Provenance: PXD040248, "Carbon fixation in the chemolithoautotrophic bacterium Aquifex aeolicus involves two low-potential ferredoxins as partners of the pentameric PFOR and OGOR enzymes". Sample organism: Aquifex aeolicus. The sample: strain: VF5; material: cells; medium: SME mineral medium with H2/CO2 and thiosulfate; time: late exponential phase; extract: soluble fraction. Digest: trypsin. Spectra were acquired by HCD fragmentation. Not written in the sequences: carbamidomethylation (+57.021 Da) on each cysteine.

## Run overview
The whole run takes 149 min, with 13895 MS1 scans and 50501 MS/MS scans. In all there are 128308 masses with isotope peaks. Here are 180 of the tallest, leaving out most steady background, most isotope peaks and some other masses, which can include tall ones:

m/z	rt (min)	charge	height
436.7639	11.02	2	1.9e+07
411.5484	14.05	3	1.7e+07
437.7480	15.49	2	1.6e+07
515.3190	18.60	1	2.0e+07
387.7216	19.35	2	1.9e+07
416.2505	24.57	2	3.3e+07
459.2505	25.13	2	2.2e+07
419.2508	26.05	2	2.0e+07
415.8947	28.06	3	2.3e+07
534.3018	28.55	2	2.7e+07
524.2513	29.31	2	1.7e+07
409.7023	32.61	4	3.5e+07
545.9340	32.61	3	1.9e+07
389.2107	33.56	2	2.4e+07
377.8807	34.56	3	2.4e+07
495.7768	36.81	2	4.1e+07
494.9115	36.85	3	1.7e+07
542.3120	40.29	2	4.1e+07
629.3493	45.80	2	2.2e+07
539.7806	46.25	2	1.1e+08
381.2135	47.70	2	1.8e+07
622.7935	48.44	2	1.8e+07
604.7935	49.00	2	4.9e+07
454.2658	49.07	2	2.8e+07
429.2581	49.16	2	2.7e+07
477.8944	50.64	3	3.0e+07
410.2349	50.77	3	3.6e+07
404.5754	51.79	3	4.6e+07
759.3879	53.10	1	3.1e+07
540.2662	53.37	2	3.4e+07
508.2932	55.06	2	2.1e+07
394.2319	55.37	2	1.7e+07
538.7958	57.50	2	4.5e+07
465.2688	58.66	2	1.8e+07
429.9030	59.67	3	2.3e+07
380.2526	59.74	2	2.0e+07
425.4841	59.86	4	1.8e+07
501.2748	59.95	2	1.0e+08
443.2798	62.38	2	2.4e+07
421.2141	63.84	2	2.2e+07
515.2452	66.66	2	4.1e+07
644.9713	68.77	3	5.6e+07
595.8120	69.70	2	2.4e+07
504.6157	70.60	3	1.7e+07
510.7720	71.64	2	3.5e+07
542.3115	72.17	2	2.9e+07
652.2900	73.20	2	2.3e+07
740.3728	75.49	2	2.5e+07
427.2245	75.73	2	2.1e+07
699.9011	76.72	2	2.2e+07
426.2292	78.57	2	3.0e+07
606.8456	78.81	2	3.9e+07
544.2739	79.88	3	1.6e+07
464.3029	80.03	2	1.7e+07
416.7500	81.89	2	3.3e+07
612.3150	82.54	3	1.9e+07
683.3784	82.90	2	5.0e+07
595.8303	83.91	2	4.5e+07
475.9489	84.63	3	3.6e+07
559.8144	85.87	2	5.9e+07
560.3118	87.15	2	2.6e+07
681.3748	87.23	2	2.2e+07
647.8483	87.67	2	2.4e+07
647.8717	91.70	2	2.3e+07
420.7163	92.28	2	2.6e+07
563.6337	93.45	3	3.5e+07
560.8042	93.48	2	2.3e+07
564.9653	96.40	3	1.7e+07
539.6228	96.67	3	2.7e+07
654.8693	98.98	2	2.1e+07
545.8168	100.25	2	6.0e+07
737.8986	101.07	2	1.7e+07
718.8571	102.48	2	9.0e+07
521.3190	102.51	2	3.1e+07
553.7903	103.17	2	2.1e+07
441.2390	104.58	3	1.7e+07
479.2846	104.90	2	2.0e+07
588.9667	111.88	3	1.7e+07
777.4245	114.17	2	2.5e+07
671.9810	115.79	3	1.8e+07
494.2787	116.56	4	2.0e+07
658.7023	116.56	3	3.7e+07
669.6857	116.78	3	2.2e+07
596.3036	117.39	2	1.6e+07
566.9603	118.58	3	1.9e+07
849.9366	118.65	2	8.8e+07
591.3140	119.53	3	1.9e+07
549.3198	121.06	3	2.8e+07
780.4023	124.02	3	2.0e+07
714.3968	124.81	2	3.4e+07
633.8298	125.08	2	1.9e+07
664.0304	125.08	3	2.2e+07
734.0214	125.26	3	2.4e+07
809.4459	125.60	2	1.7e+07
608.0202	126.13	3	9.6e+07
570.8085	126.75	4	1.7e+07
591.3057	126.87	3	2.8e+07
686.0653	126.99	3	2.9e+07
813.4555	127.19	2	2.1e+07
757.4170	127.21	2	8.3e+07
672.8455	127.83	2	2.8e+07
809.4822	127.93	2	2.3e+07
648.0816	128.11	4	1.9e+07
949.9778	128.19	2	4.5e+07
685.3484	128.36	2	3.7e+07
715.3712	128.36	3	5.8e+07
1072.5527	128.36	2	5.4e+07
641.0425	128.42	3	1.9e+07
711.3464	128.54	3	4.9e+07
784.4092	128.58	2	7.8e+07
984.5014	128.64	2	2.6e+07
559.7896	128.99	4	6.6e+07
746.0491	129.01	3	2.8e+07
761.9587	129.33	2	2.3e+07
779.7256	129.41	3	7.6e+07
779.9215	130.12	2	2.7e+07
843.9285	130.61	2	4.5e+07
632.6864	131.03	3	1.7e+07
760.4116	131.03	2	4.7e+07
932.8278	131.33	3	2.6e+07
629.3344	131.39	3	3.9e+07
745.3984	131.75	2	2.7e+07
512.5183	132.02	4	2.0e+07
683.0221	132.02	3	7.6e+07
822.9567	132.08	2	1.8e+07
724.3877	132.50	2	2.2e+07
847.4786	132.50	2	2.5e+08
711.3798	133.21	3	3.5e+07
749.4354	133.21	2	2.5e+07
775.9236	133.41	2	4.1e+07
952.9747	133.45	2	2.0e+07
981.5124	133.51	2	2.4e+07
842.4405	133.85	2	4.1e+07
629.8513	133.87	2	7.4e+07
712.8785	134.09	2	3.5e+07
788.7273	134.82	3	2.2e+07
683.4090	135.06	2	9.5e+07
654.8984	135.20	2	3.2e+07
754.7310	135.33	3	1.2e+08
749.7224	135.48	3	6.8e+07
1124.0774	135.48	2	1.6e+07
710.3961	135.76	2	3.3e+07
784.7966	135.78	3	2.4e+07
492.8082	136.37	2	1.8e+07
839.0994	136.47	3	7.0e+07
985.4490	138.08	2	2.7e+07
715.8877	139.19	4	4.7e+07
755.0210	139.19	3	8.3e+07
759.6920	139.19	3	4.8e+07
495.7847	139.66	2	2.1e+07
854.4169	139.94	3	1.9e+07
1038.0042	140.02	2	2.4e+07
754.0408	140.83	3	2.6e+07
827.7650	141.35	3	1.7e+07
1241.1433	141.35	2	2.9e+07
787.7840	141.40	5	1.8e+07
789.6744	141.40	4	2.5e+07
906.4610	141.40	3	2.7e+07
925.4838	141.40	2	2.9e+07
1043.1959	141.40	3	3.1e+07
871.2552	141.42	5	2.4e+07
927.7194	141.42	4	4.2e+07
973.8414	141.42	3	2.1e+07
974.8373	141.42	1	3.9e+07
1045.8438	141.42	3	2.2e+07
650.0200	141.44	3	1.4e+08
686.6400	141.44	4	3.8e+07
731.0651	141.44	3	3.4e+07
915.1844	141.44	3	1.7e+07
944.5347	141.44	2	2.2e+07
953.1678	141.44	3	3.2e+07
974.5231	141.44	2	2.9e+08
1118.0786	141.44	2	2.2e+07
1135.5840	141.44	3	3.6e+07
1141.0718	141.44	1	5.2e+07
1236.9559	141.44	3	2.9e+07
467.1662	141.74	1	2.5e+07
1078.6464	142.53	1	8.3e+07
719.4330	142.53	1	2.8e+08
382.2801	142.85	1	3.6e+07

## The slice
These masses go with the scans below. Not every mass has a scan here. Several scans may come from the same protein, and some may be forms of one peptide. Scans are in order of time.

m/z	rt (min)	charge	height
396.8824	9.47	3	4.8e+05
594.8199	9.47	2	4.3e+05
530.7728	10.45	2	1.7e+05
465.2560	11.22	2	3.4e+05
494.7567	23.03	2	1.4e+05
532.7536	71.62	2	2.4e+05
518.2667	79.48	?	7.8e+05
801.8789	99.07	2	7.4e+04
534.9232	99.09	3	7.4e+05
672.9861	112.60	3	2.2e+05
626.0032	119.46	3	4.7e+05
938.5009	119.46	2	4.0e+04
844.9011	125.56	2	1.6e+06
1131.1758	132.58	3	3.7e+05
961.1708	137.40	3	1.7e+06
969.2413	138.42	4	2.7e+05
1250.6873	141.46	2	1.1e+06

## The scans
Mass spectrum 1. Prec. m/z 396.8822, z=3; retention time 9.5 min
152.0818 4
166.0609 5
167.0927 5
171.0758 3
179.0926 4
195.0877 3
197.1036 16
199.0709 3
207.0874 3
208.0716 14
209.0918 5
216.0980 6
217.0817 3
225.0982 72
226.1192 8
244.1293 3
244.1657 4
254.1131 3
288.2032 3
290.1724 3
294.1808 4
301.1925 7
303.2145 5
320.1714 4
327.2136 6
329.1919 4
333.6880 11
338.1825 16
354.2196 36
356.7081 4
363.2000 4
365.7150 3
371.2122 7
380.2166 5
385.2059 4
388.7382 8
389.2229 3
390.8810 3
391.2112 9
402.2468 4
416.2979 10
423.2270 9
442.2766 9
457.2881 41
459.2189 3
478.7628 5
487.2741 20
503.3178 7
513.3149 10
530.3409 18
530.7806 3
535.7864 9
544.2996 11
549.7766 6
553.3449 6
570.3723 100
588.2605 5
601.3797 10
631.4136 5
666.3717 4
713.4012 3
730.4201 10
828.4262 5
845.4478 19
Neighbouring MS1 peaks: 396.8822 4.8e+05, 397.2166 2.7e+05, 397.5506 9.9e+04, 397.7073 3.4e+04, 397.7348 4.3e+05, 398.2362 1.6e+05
Suggested sequence: TNKDEANIRK
Confidence in the match: confident
Fragment assignments:
| m/z | ion |
|---|---|
| 303.2145 | y(2) |
| 416.2979 | y(3) |
| 530.3409 | y(4) |
| 601.3797 | y(5) |
| 301.1925 | y(5)++ |
| 730.4201 | y(6) |
| 365.7150 | y(6)++ |
| 845.4478 | y(7) |
| 423.2270 | y(7)++ |
| 487.2741 | y(8)++ |
| 544.2996 | y(9)++ |
| 363.2000 | y(9)+++ |
| 216.0980 | b(2) |
| 459.2189 | b(4) |
| 588.2605 | b(5) |
| 513.3149 | y(4)-NH3 |
| 356.7081 | y(6)-H2O++ |
| 828.4262 | y(7)-NH3 |
| 478.7628 | y(8)-NH3++ |
| 535.7864 | y(9)-NH3++ |
| 199.0709 | b(2)-NH3 |
| 390.8810 | parent-H2O+++ |
| 391.2112 | parent-NH3+++ |

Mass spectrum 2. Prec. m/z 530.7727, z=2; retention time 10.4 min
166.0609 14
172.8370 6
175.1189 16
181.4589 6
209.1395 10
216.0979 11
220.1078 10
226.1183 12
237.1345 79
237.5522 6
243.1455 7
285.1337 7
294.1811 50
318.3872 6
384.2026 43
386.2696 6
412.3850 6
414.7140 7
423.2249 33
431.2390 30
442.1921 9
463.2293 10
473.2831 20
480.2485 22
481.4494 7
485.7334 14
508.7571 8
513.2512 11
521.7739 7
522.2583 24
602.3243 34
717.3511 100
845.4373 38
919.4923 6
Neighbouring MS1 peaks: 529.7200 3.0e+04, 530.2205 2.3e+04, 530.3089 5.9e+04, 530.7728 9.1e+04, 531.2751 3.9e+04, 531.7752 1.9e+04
Compared with scan 1, the neutral mass is about 128.09 Da lighter. Recurring here: that scan's b(2). Shifted by that mass, divided by the ion's charge: scan 1's y(2) to 175.1189 (y(1) here), y(5) to 473.2831 (y(4) here), y(6) to 602.3243 (y(5) here), y(7) to 717.3511 (y(6) here), y(8)++ to 423.2249 (y(7)++ here).
Suggested sequence: TNKDEANIR
Confidence in the match: confident
Fragment assignments:
| m/z | ion |
|---|---|
| 175.1189 | y(1) |
| 473.2831 | y(4) |
| 602.3243 | y(5) |
| 717.3511 | y(6) |
| 423.2249 | y(7)++ |
| 480.2485 | y(8)++ |
| 216.0979 | b(2) |
| 414.7140 | y(7)-NH3++ |
| 442.1921 | b(4)-NH3 |
| 522.2583 | parent-NH3++ |
| 243.1455 | internal NK |

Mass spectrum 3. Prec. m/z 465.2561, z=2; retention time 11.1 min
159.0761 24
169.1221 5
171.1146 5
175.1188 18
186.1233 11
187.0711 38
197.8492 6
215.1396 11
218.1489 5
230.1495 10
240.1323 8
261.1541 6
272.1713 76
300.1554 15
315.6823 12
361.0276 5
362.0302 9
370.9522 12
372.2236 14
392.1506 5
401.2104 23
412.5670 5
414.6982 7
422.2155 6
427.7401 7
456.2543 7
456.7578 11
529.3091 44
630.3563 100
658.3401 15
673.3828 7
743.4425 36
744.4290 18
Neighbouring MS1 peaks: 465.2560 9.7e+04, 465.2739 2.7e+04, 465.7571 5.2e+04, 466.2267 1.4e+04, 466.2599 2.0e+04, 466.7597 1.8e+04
Suggested sequence: GEITKEPR
Confidence in the match: confident
Fragment assignments:
| m/z | ion |
|---|---|
| 175.1188 | y(1) |
| 272.1713 | y(2) |
| 529.3091 | y(4) |
| 630.3563 | y(5) |
| 315.6823 | y(5)++ |
| 743.4425 | y(6) |
| 372.2236 | y(6)++ |
| 187.0711 | b(2) |
| 300.1554 | b(3) |
| 658.3401 | b(6) |
| 427.7401 | y(7)-H2O++ |
| 159.0761 | a(2) |
| 456.2543 | parent-H2O++ |
| 215.1396 | internal IT |
| 230.1495 | internal TK |

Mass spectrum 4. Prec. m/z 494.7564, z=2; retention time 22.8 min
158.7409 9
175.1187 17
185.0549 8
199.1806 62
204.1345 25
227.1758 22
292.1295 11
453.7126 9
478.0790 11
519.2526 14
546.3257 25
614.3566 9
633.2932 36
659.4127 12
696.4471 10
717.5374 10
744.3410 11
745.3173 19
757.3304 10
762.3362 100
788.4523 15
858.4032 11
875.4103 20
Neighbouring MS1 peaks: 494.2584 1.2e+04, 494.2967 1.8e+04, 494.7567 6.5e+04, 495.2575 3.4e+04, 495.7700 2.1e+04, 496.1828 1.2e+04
Suggested sequence: LLENTENR
Confidence in the match: confident
Fragment assignments:
| m/z | ion |
|---|---|
| 175.1187 | y(1) |
| 519.2526 | y(4) |
| 633.2932 | y(5) |
| 762.3362 | y(6) |
| 875.4103 | y(7) |
| 227.1758 | b(2) |
| 745.3173 | y(6)-NH3 |
| 858.4032 | y(7)-NH3 |
| 199.1806 | a(2) |

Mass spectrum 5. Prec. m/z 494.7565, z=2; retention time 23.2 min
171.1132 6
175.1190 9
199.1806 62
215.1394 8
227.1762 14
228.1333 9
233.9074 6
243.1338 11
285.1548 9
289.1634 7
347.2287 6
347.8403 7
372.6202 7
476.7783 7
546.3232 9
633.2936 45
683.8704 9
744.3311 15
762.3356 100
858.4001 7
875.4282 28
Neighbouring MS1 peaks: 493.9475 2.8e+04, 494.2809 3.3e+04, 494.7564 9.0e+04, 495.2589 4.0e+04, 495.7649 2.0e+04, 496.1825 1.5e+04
Same precursor as scan 4 and at about the same time. The peaks in common include scan 4's b(2), y(1), y(5), y(6) and y(7).
Suggested sequence: LLENTENR
Confidence in the match: confident
Fragment assignments:
| m/z | ion |
|---|---|
| 175.1190 | y(1) |
| 289.1634 | y(2) |
| 633.2936 | y(5) |
| 762.3356 | y(6) |
| 875.4282 | y(7) |
| 227.1762 | b(2) |
| 744.3311 | y(6)-H2O |
| 858.4001 | y(7)-NH3 |
| 199.1806 | a(2) |
| 215.1394 | internal LE-CO |
| 243.1338 | internal LE |

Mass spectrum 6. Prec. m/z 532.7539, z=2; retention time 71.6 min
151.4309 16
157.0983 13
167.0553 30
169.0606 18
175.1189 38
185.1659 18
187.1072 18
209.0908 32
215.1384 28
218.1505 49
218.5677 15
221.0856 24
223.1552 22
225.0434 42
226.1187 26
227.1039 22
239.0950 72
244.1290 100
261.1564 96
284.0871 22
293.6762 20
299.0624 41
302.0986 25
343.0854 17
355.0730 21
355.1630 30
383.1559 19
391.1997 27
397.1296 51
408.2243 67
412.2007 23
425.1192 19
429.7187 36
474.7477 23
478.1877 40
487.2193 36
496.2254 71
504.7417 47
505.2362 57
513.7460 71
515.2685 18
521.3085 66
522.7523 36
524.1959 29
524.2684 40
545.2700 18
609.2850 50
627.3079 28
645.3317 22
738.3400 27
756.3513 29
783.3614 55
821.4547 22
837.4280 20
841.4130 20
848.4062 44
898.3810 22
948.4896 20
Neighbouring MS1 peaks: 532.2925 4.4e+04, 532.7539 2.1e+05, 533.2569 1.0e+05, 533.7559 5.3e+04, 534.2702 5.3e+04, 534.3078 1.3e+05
Suggested sequence: none found

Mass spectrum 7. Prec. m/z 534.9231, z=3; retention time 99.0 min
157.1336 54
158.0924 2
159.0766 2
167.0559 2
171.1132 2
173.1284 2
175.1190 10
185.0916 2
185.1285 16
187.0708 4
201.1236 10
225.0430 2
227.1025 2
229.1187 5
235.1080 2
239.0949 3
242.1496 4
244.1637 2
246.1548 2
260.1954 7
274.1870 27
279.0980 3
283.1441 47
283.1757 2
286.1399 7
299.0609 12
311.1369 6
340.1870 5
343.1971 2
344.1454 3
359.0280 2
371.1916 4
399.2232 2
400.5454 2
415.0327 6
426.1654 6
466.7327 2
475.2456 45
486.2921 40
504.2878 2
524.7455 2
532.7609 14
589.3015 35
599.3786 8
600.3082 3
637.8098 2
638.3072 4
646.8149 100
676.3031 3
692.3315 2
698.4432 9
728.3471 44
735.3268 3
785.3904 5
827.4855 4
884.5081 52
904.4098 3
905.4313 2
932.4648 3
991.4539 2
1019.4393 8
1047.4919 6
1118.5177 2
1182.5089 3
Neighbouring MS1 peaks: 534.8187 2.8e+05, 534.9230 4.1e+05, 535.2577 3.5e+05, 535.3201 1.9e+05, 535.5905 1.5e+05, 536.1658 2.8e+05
Suggested sequence: FYDIDFGGREEVR
Confidence in the match: confident
Fragment assignments:
| m/z | ion |
|---|---|
| 175.1190 | y(1) |
| 274.1870 | y(2) |
| 475.2456 | y(8)++ |
| 532.7609 | y(9)++ |
| 589.3015 | y(10)++ |
| 646.8149 | y(11)++ |
| 728.3471 | y(12)++ |
| 311.1369 | b(2) |
| 426.1654 | b(3) |
| 158.0924 | y(1)-NH3 |
| 785.3904 | y(7)-NH3 |
| 932.4648 | y(8)-NH3 |
| 466.7327 | y(8)-NH3++ |
| 1047.4919 | y(9)-NH3 |
| 637.8098 | y(11)-H2O++ |
| 638.3072 | y(11)-NH3++ |
| 283.1441 | a(2) |
| 201.1236 | internal DI-CO |
| 229.1187 | internal DI |
| 279.0980 | internal YD |
| 344.1454 | internal DID |
Looks chimeric with: AIGEVIPELK, 2+, precursor 534.82. Ions: b(2) 185.1285, b(3) 242.1496, y(2) 260.1954, b(4) 371.1916, y(4) 486.2921, y(5) 599.3786, y(6) 698.4432, y(7) 827.4855, y(8) 884.5081

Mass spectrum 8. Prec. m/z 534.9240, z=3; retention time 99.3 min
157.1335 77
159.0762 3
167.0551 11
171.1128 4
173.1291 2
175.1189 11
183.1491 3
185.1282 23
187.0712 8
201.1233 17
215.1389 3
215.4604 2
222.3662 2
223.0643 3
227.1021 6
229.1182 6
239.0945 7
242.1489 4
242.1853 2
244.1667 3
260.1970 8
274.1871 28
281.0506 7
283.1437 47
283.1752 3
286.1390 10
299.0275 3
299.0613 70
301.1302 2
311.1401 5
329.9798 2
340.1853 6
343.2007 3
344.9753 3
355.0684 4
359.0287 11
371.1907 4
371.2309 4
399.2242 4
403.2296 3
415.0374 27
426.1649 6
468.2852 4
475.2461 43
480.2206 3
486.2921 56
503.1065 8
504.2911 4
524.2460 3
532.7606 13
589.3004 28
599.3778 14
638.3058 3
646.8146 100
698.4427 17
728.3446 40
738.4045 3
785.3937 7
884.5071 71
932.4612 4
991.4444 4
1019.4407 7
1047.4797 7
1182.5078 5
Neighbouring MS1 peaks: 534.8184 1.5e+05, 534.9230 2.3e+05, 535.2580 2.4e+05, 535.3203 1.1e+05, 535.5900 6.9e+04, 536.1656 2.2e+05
Same precursor as scan 7 and at about the same time. The peaks in common include scan 7's b(3), y(1), y(2), y(8)++, y(9)++, y(10)++, y(11)++ and y(12)++.
Suggested sequence: FYDIDFGGREEVR
Confidence in the match: confident
Fragment assignments:
| m/z | ion |
|---|---|
| 175.1189 | y(1) |
| 274.1871 | y(2) |
| 403.2296 | y(3) |
| 475.2461 | y(8)++ |
| 532.7606 | y(9)++ |
| 589.3004 | y(10)++ |
| 646.8146 | y(11)++ |
| 728.3446 | y(12)++ |
| 311.1401 | b(2) |
| 426.1649 | b(3) |
| 785.3937 | y(7)-NH3 |
| 932.4612 | y(8)-NH3 |
| 1047.4797 | y(9)-NH3 |
| 524.2460 | y(9)-NH3++ |
| 638.3058 | y(11)-NH3++ |
| 283.1437 | a(2) |
Looks chimeric with: AIGEVIPELK, 2+, precursor 534.82. Ions: b(2) 185.1282, b(3) 242.1489, y(2) 260.1970, b(4) 371.1907, y(4) 486.2921, y(5) 599.3778, y(6) 698.4427, y(8) 884.5071

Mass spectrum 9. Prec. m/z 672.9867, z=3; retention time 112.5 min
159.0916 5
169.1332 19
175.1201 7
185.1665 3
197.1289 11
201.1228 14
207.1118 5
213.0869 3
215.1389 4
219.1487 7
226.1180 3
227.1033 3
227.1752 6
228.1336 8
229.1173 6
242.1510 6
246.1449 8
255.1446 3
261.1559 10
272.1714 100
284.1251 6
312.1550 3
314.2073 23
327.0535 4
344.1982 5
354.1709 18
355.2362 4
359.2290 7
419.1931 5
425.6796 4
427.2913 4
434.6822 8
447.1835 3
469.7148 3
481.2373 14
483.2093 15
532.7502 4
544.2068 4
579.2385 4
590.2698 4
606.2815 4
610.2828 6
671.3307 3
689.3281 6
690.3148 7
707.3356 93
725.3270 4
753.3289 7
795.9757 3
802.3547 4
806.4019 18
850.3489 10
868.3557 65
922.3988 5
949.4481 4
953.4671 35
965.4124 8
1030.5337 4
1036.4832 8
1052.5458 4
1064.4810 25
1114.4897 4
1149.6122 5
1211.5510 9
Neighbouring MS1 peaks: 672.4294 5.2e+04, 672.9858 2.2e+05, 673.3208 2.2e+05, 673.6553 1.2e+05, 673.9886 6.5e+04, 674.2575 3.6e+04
Suggested sequence: GDRGFGYDPVFVPEGYNK
Confidence in the match: confident
Fragment assignments:
| m/z | ion |
|---|---|
| 261.1559 | y(2) |
| 481.2373 | y(4) |
| 610.2828 | y(5) |
| 707.3356 | y(6) |
| 354.1709 | y(6)++ |
| 806.4019 | y(7) |
| 953.4671 | y(8) |
| 1052.5458 | y(9) |
| 1149.6122 | y(10) |
| 590.2698 | b(6) |
| 753.3289 | b(7) |
| 868.3557 | b(8) |
| 434.6822 | b(8)++ |
| 965.4124 | b(9) |
| 483.2093 | b(9)++ |
| 1064.4810 | b(10) |
| 532.7502 | b(10)++ |
| 1211.5510 | b(11) |
| 606.2815 | b(11)++ |
| 689.3281 | y(6)-H2O |
| 690.3148 | y(6)-NH3 |
| 850.3489 | b(8)-H2O |
| 425.6796 | b(8)-H2O++ |
| 1036.4832 | a(10) |
| 169.1332 | internal PV-CO |
| 197.1289 | internal PV |
| 213.0869 | internal DP |
| 227.1033 | internal PE |
| 284.1251 | internal PEG |
| 312.1550 | internal DPV |
| 344.1982 | internal PVF |

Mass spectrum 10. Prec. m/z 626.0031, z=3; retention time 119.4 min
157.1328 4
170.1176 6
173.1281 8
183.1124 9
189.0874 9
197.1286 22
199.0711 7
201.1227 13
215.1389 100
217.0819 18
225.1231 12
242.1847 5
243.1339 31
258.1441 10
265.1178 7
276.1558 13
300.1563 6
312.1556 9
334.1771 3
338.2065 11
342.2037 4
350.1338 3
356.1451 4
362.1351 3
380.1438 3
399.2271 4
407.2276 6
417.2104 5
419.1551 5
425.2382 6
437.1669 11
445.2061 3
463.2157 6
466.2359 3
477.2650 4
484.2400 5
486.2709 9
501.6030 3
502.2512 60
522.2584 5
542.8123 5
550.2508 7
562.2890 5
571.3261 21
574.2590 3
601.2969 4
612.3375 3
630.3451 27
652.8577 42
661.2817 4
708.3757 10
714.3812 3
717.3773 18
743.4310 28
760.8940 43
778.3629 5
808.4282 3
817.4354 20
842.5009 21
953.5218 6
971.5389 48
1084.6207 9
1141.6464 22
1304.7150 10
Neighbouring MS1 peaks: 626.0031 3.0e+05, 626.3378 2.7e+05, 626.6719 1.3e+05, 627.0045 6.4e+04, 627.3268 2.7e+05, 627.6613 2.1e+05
Suggested sequence: EILSEYGIEVLKPEEK
Confidence in the match: confident
Fragment assignments:
| m/z | ion |
|---|---|
| 276.1558 | y(2) |
| 502.2512 | y(4) |
| 630.3451 | y(5) |
| 743.4310 | y(6) |
| 842.5009 | y(7) |
| 971.5389 | y(8) |
| 486.2709 | y(8)++ |
| 1084.6207 | y(9) |
| 542.8123 | y(9)++ |
| 1141.6464 | y(10) |
| 571.3261 | y(10)++ |
| 1304.7150 | y(11) |
| 652.8577 | y(11)++ |
| 717.3773 | y(12)++ |
| 760.8940 | y(13)++ |
| 817.4354 | y(14)++ |
| 243.1339 | b(2) |
| 258.1441 | y(2)-H2O |
| 484.2400 | y(4)-H2O |
| 612.3375 | y(5)-H2O |
| 953.5218 | y(8)-H2O |
| 477.2650 | y(8)-H2O++ |
| 708.3757 | y(12)-H2O++ |
| 808.4282 | y(14)-H2O++ |
| 225.1231 | b(2)-H2O |
| 338.2065 | b(3)-H2O |
| 425.2382 | b(4)-H2O |
| 215.1389 | a(2) |
| 173.1281 | internal LS-CO |
| 183.1124 | internal LS-H2O |
| 189.0874 | internal SE-CO |
| 199.0711 | internal SE-H2O |
| 201.1227 | internal LS |
| 217.0819 | internal SE |
| 242.1847 | internal LK |
| 300.1563 | internal GIE |
| 334.1771 | internal YGI |
| 342.2037 | internal IEV |
| 350.1338 | internal EYG |
| 356.1451 | internal PEE |
| 362.1351 | internal SEY-H2O |
| 380.1438 | internal SEY |
| 437.1669 | internal SEYG |
| 463.2157 | internal EYGI |

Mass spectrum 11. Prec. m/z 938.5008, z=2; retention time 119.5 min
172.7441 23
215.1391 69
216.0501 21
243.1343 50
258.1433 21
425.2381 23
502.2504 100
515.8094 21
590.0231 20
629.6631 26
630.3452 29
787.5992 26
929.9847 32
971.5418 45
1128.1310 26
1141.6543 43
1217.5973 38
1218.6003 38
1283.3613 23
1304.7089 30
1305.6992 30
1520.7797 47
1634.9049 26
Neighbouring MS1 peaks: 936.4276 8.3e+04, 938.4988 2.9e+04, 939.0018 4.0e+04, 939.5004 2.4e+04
Same neutral mass as scan 10, at another charge and at about the same time. Recurring here: that scan's b(2), y(4), y(5), y(8), y(10) and y(11).
Suggested sequence: EILSEYGIEVLKPEEK
Confidence in the match: probable
Fragment assignments:
| m/z | ion |
|---|---|
| 502.2504 | y(4) |
| 630.3452 | y(5) |
| 971.5418 | y(8) |
| 1141.6543 | y(10) |
| 1304.7089 | y(11) |
| 1520.7797 | y(13) |
| 243.1343 | b(2) |
| 258.1433 | y(2)-H2O |
| 425.2381 | b(4)-H2O |
| 215.1391 | a(2) |
| 929.9847 | parent-NH3++ |

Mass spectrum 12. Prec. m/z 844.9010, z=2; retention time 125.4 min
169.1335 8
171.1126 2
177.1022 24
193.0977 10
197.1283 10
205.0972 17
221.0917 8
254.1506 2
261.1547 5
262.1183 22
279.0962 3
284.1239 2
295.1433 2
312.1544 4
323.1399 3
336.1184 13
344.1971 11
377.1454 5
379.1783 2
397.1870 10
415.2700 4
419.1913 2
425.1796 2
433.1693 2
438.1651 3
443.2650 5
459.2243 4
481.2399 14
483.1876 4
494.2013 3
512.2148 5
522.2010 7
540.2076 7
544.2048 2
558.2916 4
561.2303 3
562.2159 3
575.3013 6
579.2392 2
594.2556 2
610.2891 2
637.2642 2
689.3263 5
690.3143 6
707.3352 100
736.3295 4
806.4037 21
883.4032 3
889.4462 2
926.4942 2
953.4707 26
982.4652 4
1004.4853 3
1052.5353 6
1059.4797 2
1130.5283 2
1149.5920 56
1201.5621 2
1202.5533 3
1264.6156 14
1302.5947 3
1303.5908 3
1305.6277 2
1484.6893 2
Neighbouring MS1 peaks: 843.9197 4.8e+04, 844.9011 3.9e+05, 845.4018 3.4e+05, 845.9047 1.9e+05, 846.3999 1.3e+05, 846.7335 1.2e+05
Relative to scan 9, this peptide measures about 328.15 Da lighter. Shared peaks include that scan's y(2), y(4), y(5), y(6), y(7), y(8), y(9) and y(10). Shifted by that mass: scan 9's b(6) to 262.1183 (b(3) here), b(7) to 425.1796 (b(4) here), b(8) to 540.2076 (b(5) here), b(9) to 637.2642 (b(6) here), b(10) to 736.3295 (b(7) here).
Suggested sequence: GFGYDPVFVPEGYNK
Confidence in the match: confident
Fragment assignments:
| m/z | ion |
|---|---|
| 261.1547 | y(2) |
| 481.2399 | y(4) |
| 610.2891 | y(5) |
| 707.3352 | y(6) |
| 806.4037 | y(7) |
| 953.4707 | y(8) |
| 1052.5353 | y(9) |
| 1149.5920 | y(10) |
| 575.3013 | y(10)++ |
| 1264.6156 | y(11) |
| 1484.6893 | y(13) |
| 205.0972 | b(2) |
| 262.1183 | b(3) |
| 425.1796 | b(4) |
| 540.2076 | b(5) |
| 637.2642 | b(6) |
| 736.3295 | b(7) |
| 883.4032 | b(8) |
| 982.4652 | b(9) |
| 689.3263 | y(6)-H2O |
| 690.3143 | y(6)-NH3 |
| 522.2010 | b(5)-H2O |
| 177.1022 | a(2) |
| 397.1870 | a(4) |
| 512.2148 | a(5) |
| 169.1335 | internal PV-CO |
| 193.0977 | internal GY-CO |
| 197.1283 | internal PV |
| 221.0917 | internal GY |
| 279.0962 | internal YD |
| 284.1239 | internal PEG |
| 312.1544 | internal DPV |
| 336.1184 | internal GYD |
| 344.1971 | internal PVF |
| 433.1693 | internal GYDP |
| 443.2650 | internal PVFV |
| 459.2243 | internal DPVF |
| 483.1876 | internal FGYD |
| 561.2303 | internal PEGYN |

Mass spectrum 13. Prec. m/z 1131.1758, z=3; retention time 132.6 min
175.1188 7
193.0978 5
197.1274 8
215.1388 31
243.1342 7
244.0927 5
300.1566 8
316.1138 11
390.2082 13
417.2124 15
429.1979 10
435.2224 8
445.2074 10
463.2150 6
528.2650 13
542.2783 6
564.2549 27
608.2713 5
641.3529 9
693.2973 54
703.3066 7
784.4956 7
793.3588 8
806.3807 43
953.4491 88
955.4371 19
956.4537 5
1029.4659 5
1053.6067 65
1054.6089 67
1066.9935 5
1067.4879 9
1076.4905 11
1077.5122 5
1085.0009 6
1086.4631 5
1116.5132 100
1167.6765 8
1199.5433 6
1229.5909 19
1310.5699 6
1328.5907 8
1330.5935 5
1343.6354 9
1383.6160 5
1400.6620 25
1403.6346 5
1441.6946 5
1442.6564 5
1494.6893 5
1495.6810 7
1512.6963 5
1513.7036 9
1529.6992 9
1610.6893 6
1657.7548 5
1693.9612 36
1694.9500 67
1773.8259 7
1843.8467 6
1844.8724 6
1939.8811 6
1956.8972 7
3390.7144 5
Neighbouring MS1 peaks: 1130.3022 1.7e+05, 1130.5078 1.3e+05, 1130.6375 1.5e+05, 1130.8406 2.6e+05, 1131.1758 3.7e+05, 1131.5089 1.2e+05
Suggested sequence: no confident match

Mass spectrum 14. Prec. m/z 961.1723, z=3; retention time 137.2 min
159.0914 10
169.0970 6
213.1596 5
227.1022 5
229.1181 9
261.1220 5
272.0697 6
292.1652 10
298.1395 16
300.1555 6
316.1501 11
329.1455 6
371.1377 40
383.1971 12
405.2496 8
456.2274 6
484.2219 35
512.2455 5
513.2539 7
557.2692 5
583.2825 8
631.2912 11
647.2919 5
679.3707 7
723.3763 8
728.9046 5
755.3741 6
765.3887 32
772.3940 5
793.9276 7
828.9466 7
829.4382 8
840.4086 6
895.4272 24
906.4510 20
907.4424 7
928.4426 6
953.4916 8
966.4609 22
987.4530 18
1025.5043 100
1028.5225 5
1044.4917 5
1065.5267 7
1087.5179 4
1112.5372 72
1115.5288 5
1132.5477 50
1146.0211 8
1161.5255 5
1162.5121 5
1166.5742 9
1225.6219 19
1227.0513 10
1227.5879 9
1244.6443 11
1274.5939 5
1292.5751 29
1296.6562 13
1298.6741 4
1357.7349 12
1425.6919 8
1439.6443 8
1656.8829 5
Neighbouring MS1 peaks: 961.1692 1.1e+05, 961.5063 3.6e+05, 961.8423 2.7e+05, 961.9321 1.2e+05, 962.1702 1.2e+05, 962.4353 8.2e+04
Suggested sequence: YKIPALADDSGLIVEAISPYPGVYSSR
Confidence in the match: probable
Fragment assignments:
| m/z | ion |
|---|---|
| 512.2455 | y(4) |
| 765.3887 | y(7) |
| 383.1971 | y(7)++ |
| 928.4426 | y(8) |
| 1025.5043 | y(9) |
| 513.2539 | y(9)++ |
| 1112.5372 | y(10) |
| 1225.6219 | y(11) |
| 1296.6562 | y(12) |
| 1425.6919 | y(13) |
| 292.1652 | b(2) |
| 405.2496 | b(3) |
| 1244.6443 | b(12) |
| 1357.7349 | b(13) |
| 679.3707 | b(13)++ |
| 728.9046 | b(14)++ |
| 1656.8829 | b(16) |
| 828.9466 | b(16)++ |
| 169.0970 | internal PA |
| 213.1596 | internal IV |
| 229.1181 | internal VE |
| 261.1220 | internal PY |
| 300.1555 | internal LAD |

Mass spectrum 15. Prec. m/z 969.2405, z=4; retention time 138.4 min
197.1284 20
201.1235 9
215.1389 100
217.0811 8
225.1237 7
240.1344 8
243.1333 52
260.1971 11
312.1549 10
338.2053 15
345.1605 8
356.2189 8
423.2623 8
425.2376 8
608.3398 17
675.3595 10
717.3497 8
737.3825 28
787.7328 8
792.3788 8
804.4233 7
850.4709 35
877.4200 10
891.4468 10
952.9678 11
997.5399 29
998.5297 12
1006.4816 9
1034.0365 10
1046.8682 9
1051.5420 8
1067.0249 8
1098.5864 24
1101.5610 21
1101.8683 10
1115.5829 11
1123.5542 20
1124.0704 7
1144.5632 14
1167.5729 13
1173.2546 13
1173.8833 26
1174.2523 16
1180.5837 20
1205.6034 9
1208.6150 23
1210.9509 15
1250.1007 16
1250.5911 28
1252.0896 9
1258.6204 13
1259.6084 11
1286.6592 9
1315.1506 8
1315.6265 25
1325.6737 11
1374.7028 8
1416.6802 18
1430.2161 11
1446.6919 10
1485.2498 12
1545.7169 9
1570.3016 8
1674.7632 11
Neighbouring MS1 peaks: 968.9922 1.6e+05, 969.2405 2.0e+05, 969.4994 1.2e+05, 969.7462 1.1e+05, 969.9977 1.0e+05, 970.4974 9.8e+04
Suggested sequence: EILSEYGIEVLKPEEKLEVEETGCTFLENAYLK picked at isotope +1
Confidence in the match: confident
Fragment assignments:
| m/z | ion |
|---|---|
| 260.1971 | y(2) |
| 423.2623 | y(3) |
| 608.3398 | y(5) |
| 737.3825 | y(6) |
| 850.4709 | y(7) |
| 997.5399 | y(8) |
| 1098.5864 | y(9) |
| 1258.6204 | y(10) |
| 1315.6265 | y(11) |
| 1416.6802 | y(12) |
| 1545.7169 | y(13) |
| 1674.7632 | y(14) |
| 1250.1007 | y(21)++ |
| 1046.8682 | y(27)+++ |
| 1173.2546 | y(30)+++ |
| 1210.9509 | y(31)+++ |
| 243.1333 | b(2) |
| 356.2189 | b(3) |
| 792.3788 | b(7) |
| 225.1237 | b(2)-H2O |
| 338.2053 | b(3)-H2O |
| 425.2376 | b(4)-H2O |
| 717.3497 | b(6)-H2O |
| 1115.5829 | b(10)-H2O |
| 1430.2161 | b(25)-NH3++ |
| 215.1389 | a(2) |
| 201.1235 | internal LS |
| 217.0811 | internal SE |

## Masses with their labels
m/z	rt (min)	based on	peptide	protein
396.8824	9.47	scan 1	TNKDEANIRK	aq_202
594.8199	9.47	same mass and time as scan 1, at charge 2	TNKDEANIRK	aq_202
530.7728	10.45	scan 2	TNKDEANIR	aq_202
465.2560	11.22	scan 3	GEITKEPR	aq_202
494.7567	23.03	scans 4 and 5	LLENTENR	aq_202
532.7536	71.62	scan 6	unknown	-
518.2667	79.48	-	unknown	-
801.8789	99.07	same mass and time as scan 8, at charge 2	FYDIDFGGREEVR	aq_202
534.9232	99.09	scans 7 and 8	FYDIDFGGREEVR	aq_202
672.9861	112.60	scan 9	GDRGFGYDPVFVPEGYNK	aq_202
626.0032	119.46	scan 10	EILSEYGIEVLKPEEK	aq_202
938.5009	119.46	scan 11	EILSEYGIEVLKPEEK	aq_202
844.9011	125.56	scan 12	GFGYDPVFVPEGYNK	aq_202
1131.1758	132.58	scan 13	unknown	-
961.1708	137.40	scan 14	YKIPALADDSGLIVEAISPYPGVYSSR	aq_202
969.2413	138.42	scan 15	EILSEYGIEVLKPEEKLEVEETGCTFLENAYLK picked at isotope +1	aq_202
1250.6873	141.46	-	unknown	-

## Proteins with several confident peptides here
- Scans 1, 2, 3, 4, 5, 7, 8, 9, 10, 11, 12, 14 and 15: 10 peptides of dITP/XTP pyrophosphatase (aq_202, O66580). These scans cover residues 18-50, 58-107, 111-118 and 143-168 of its 202 residues.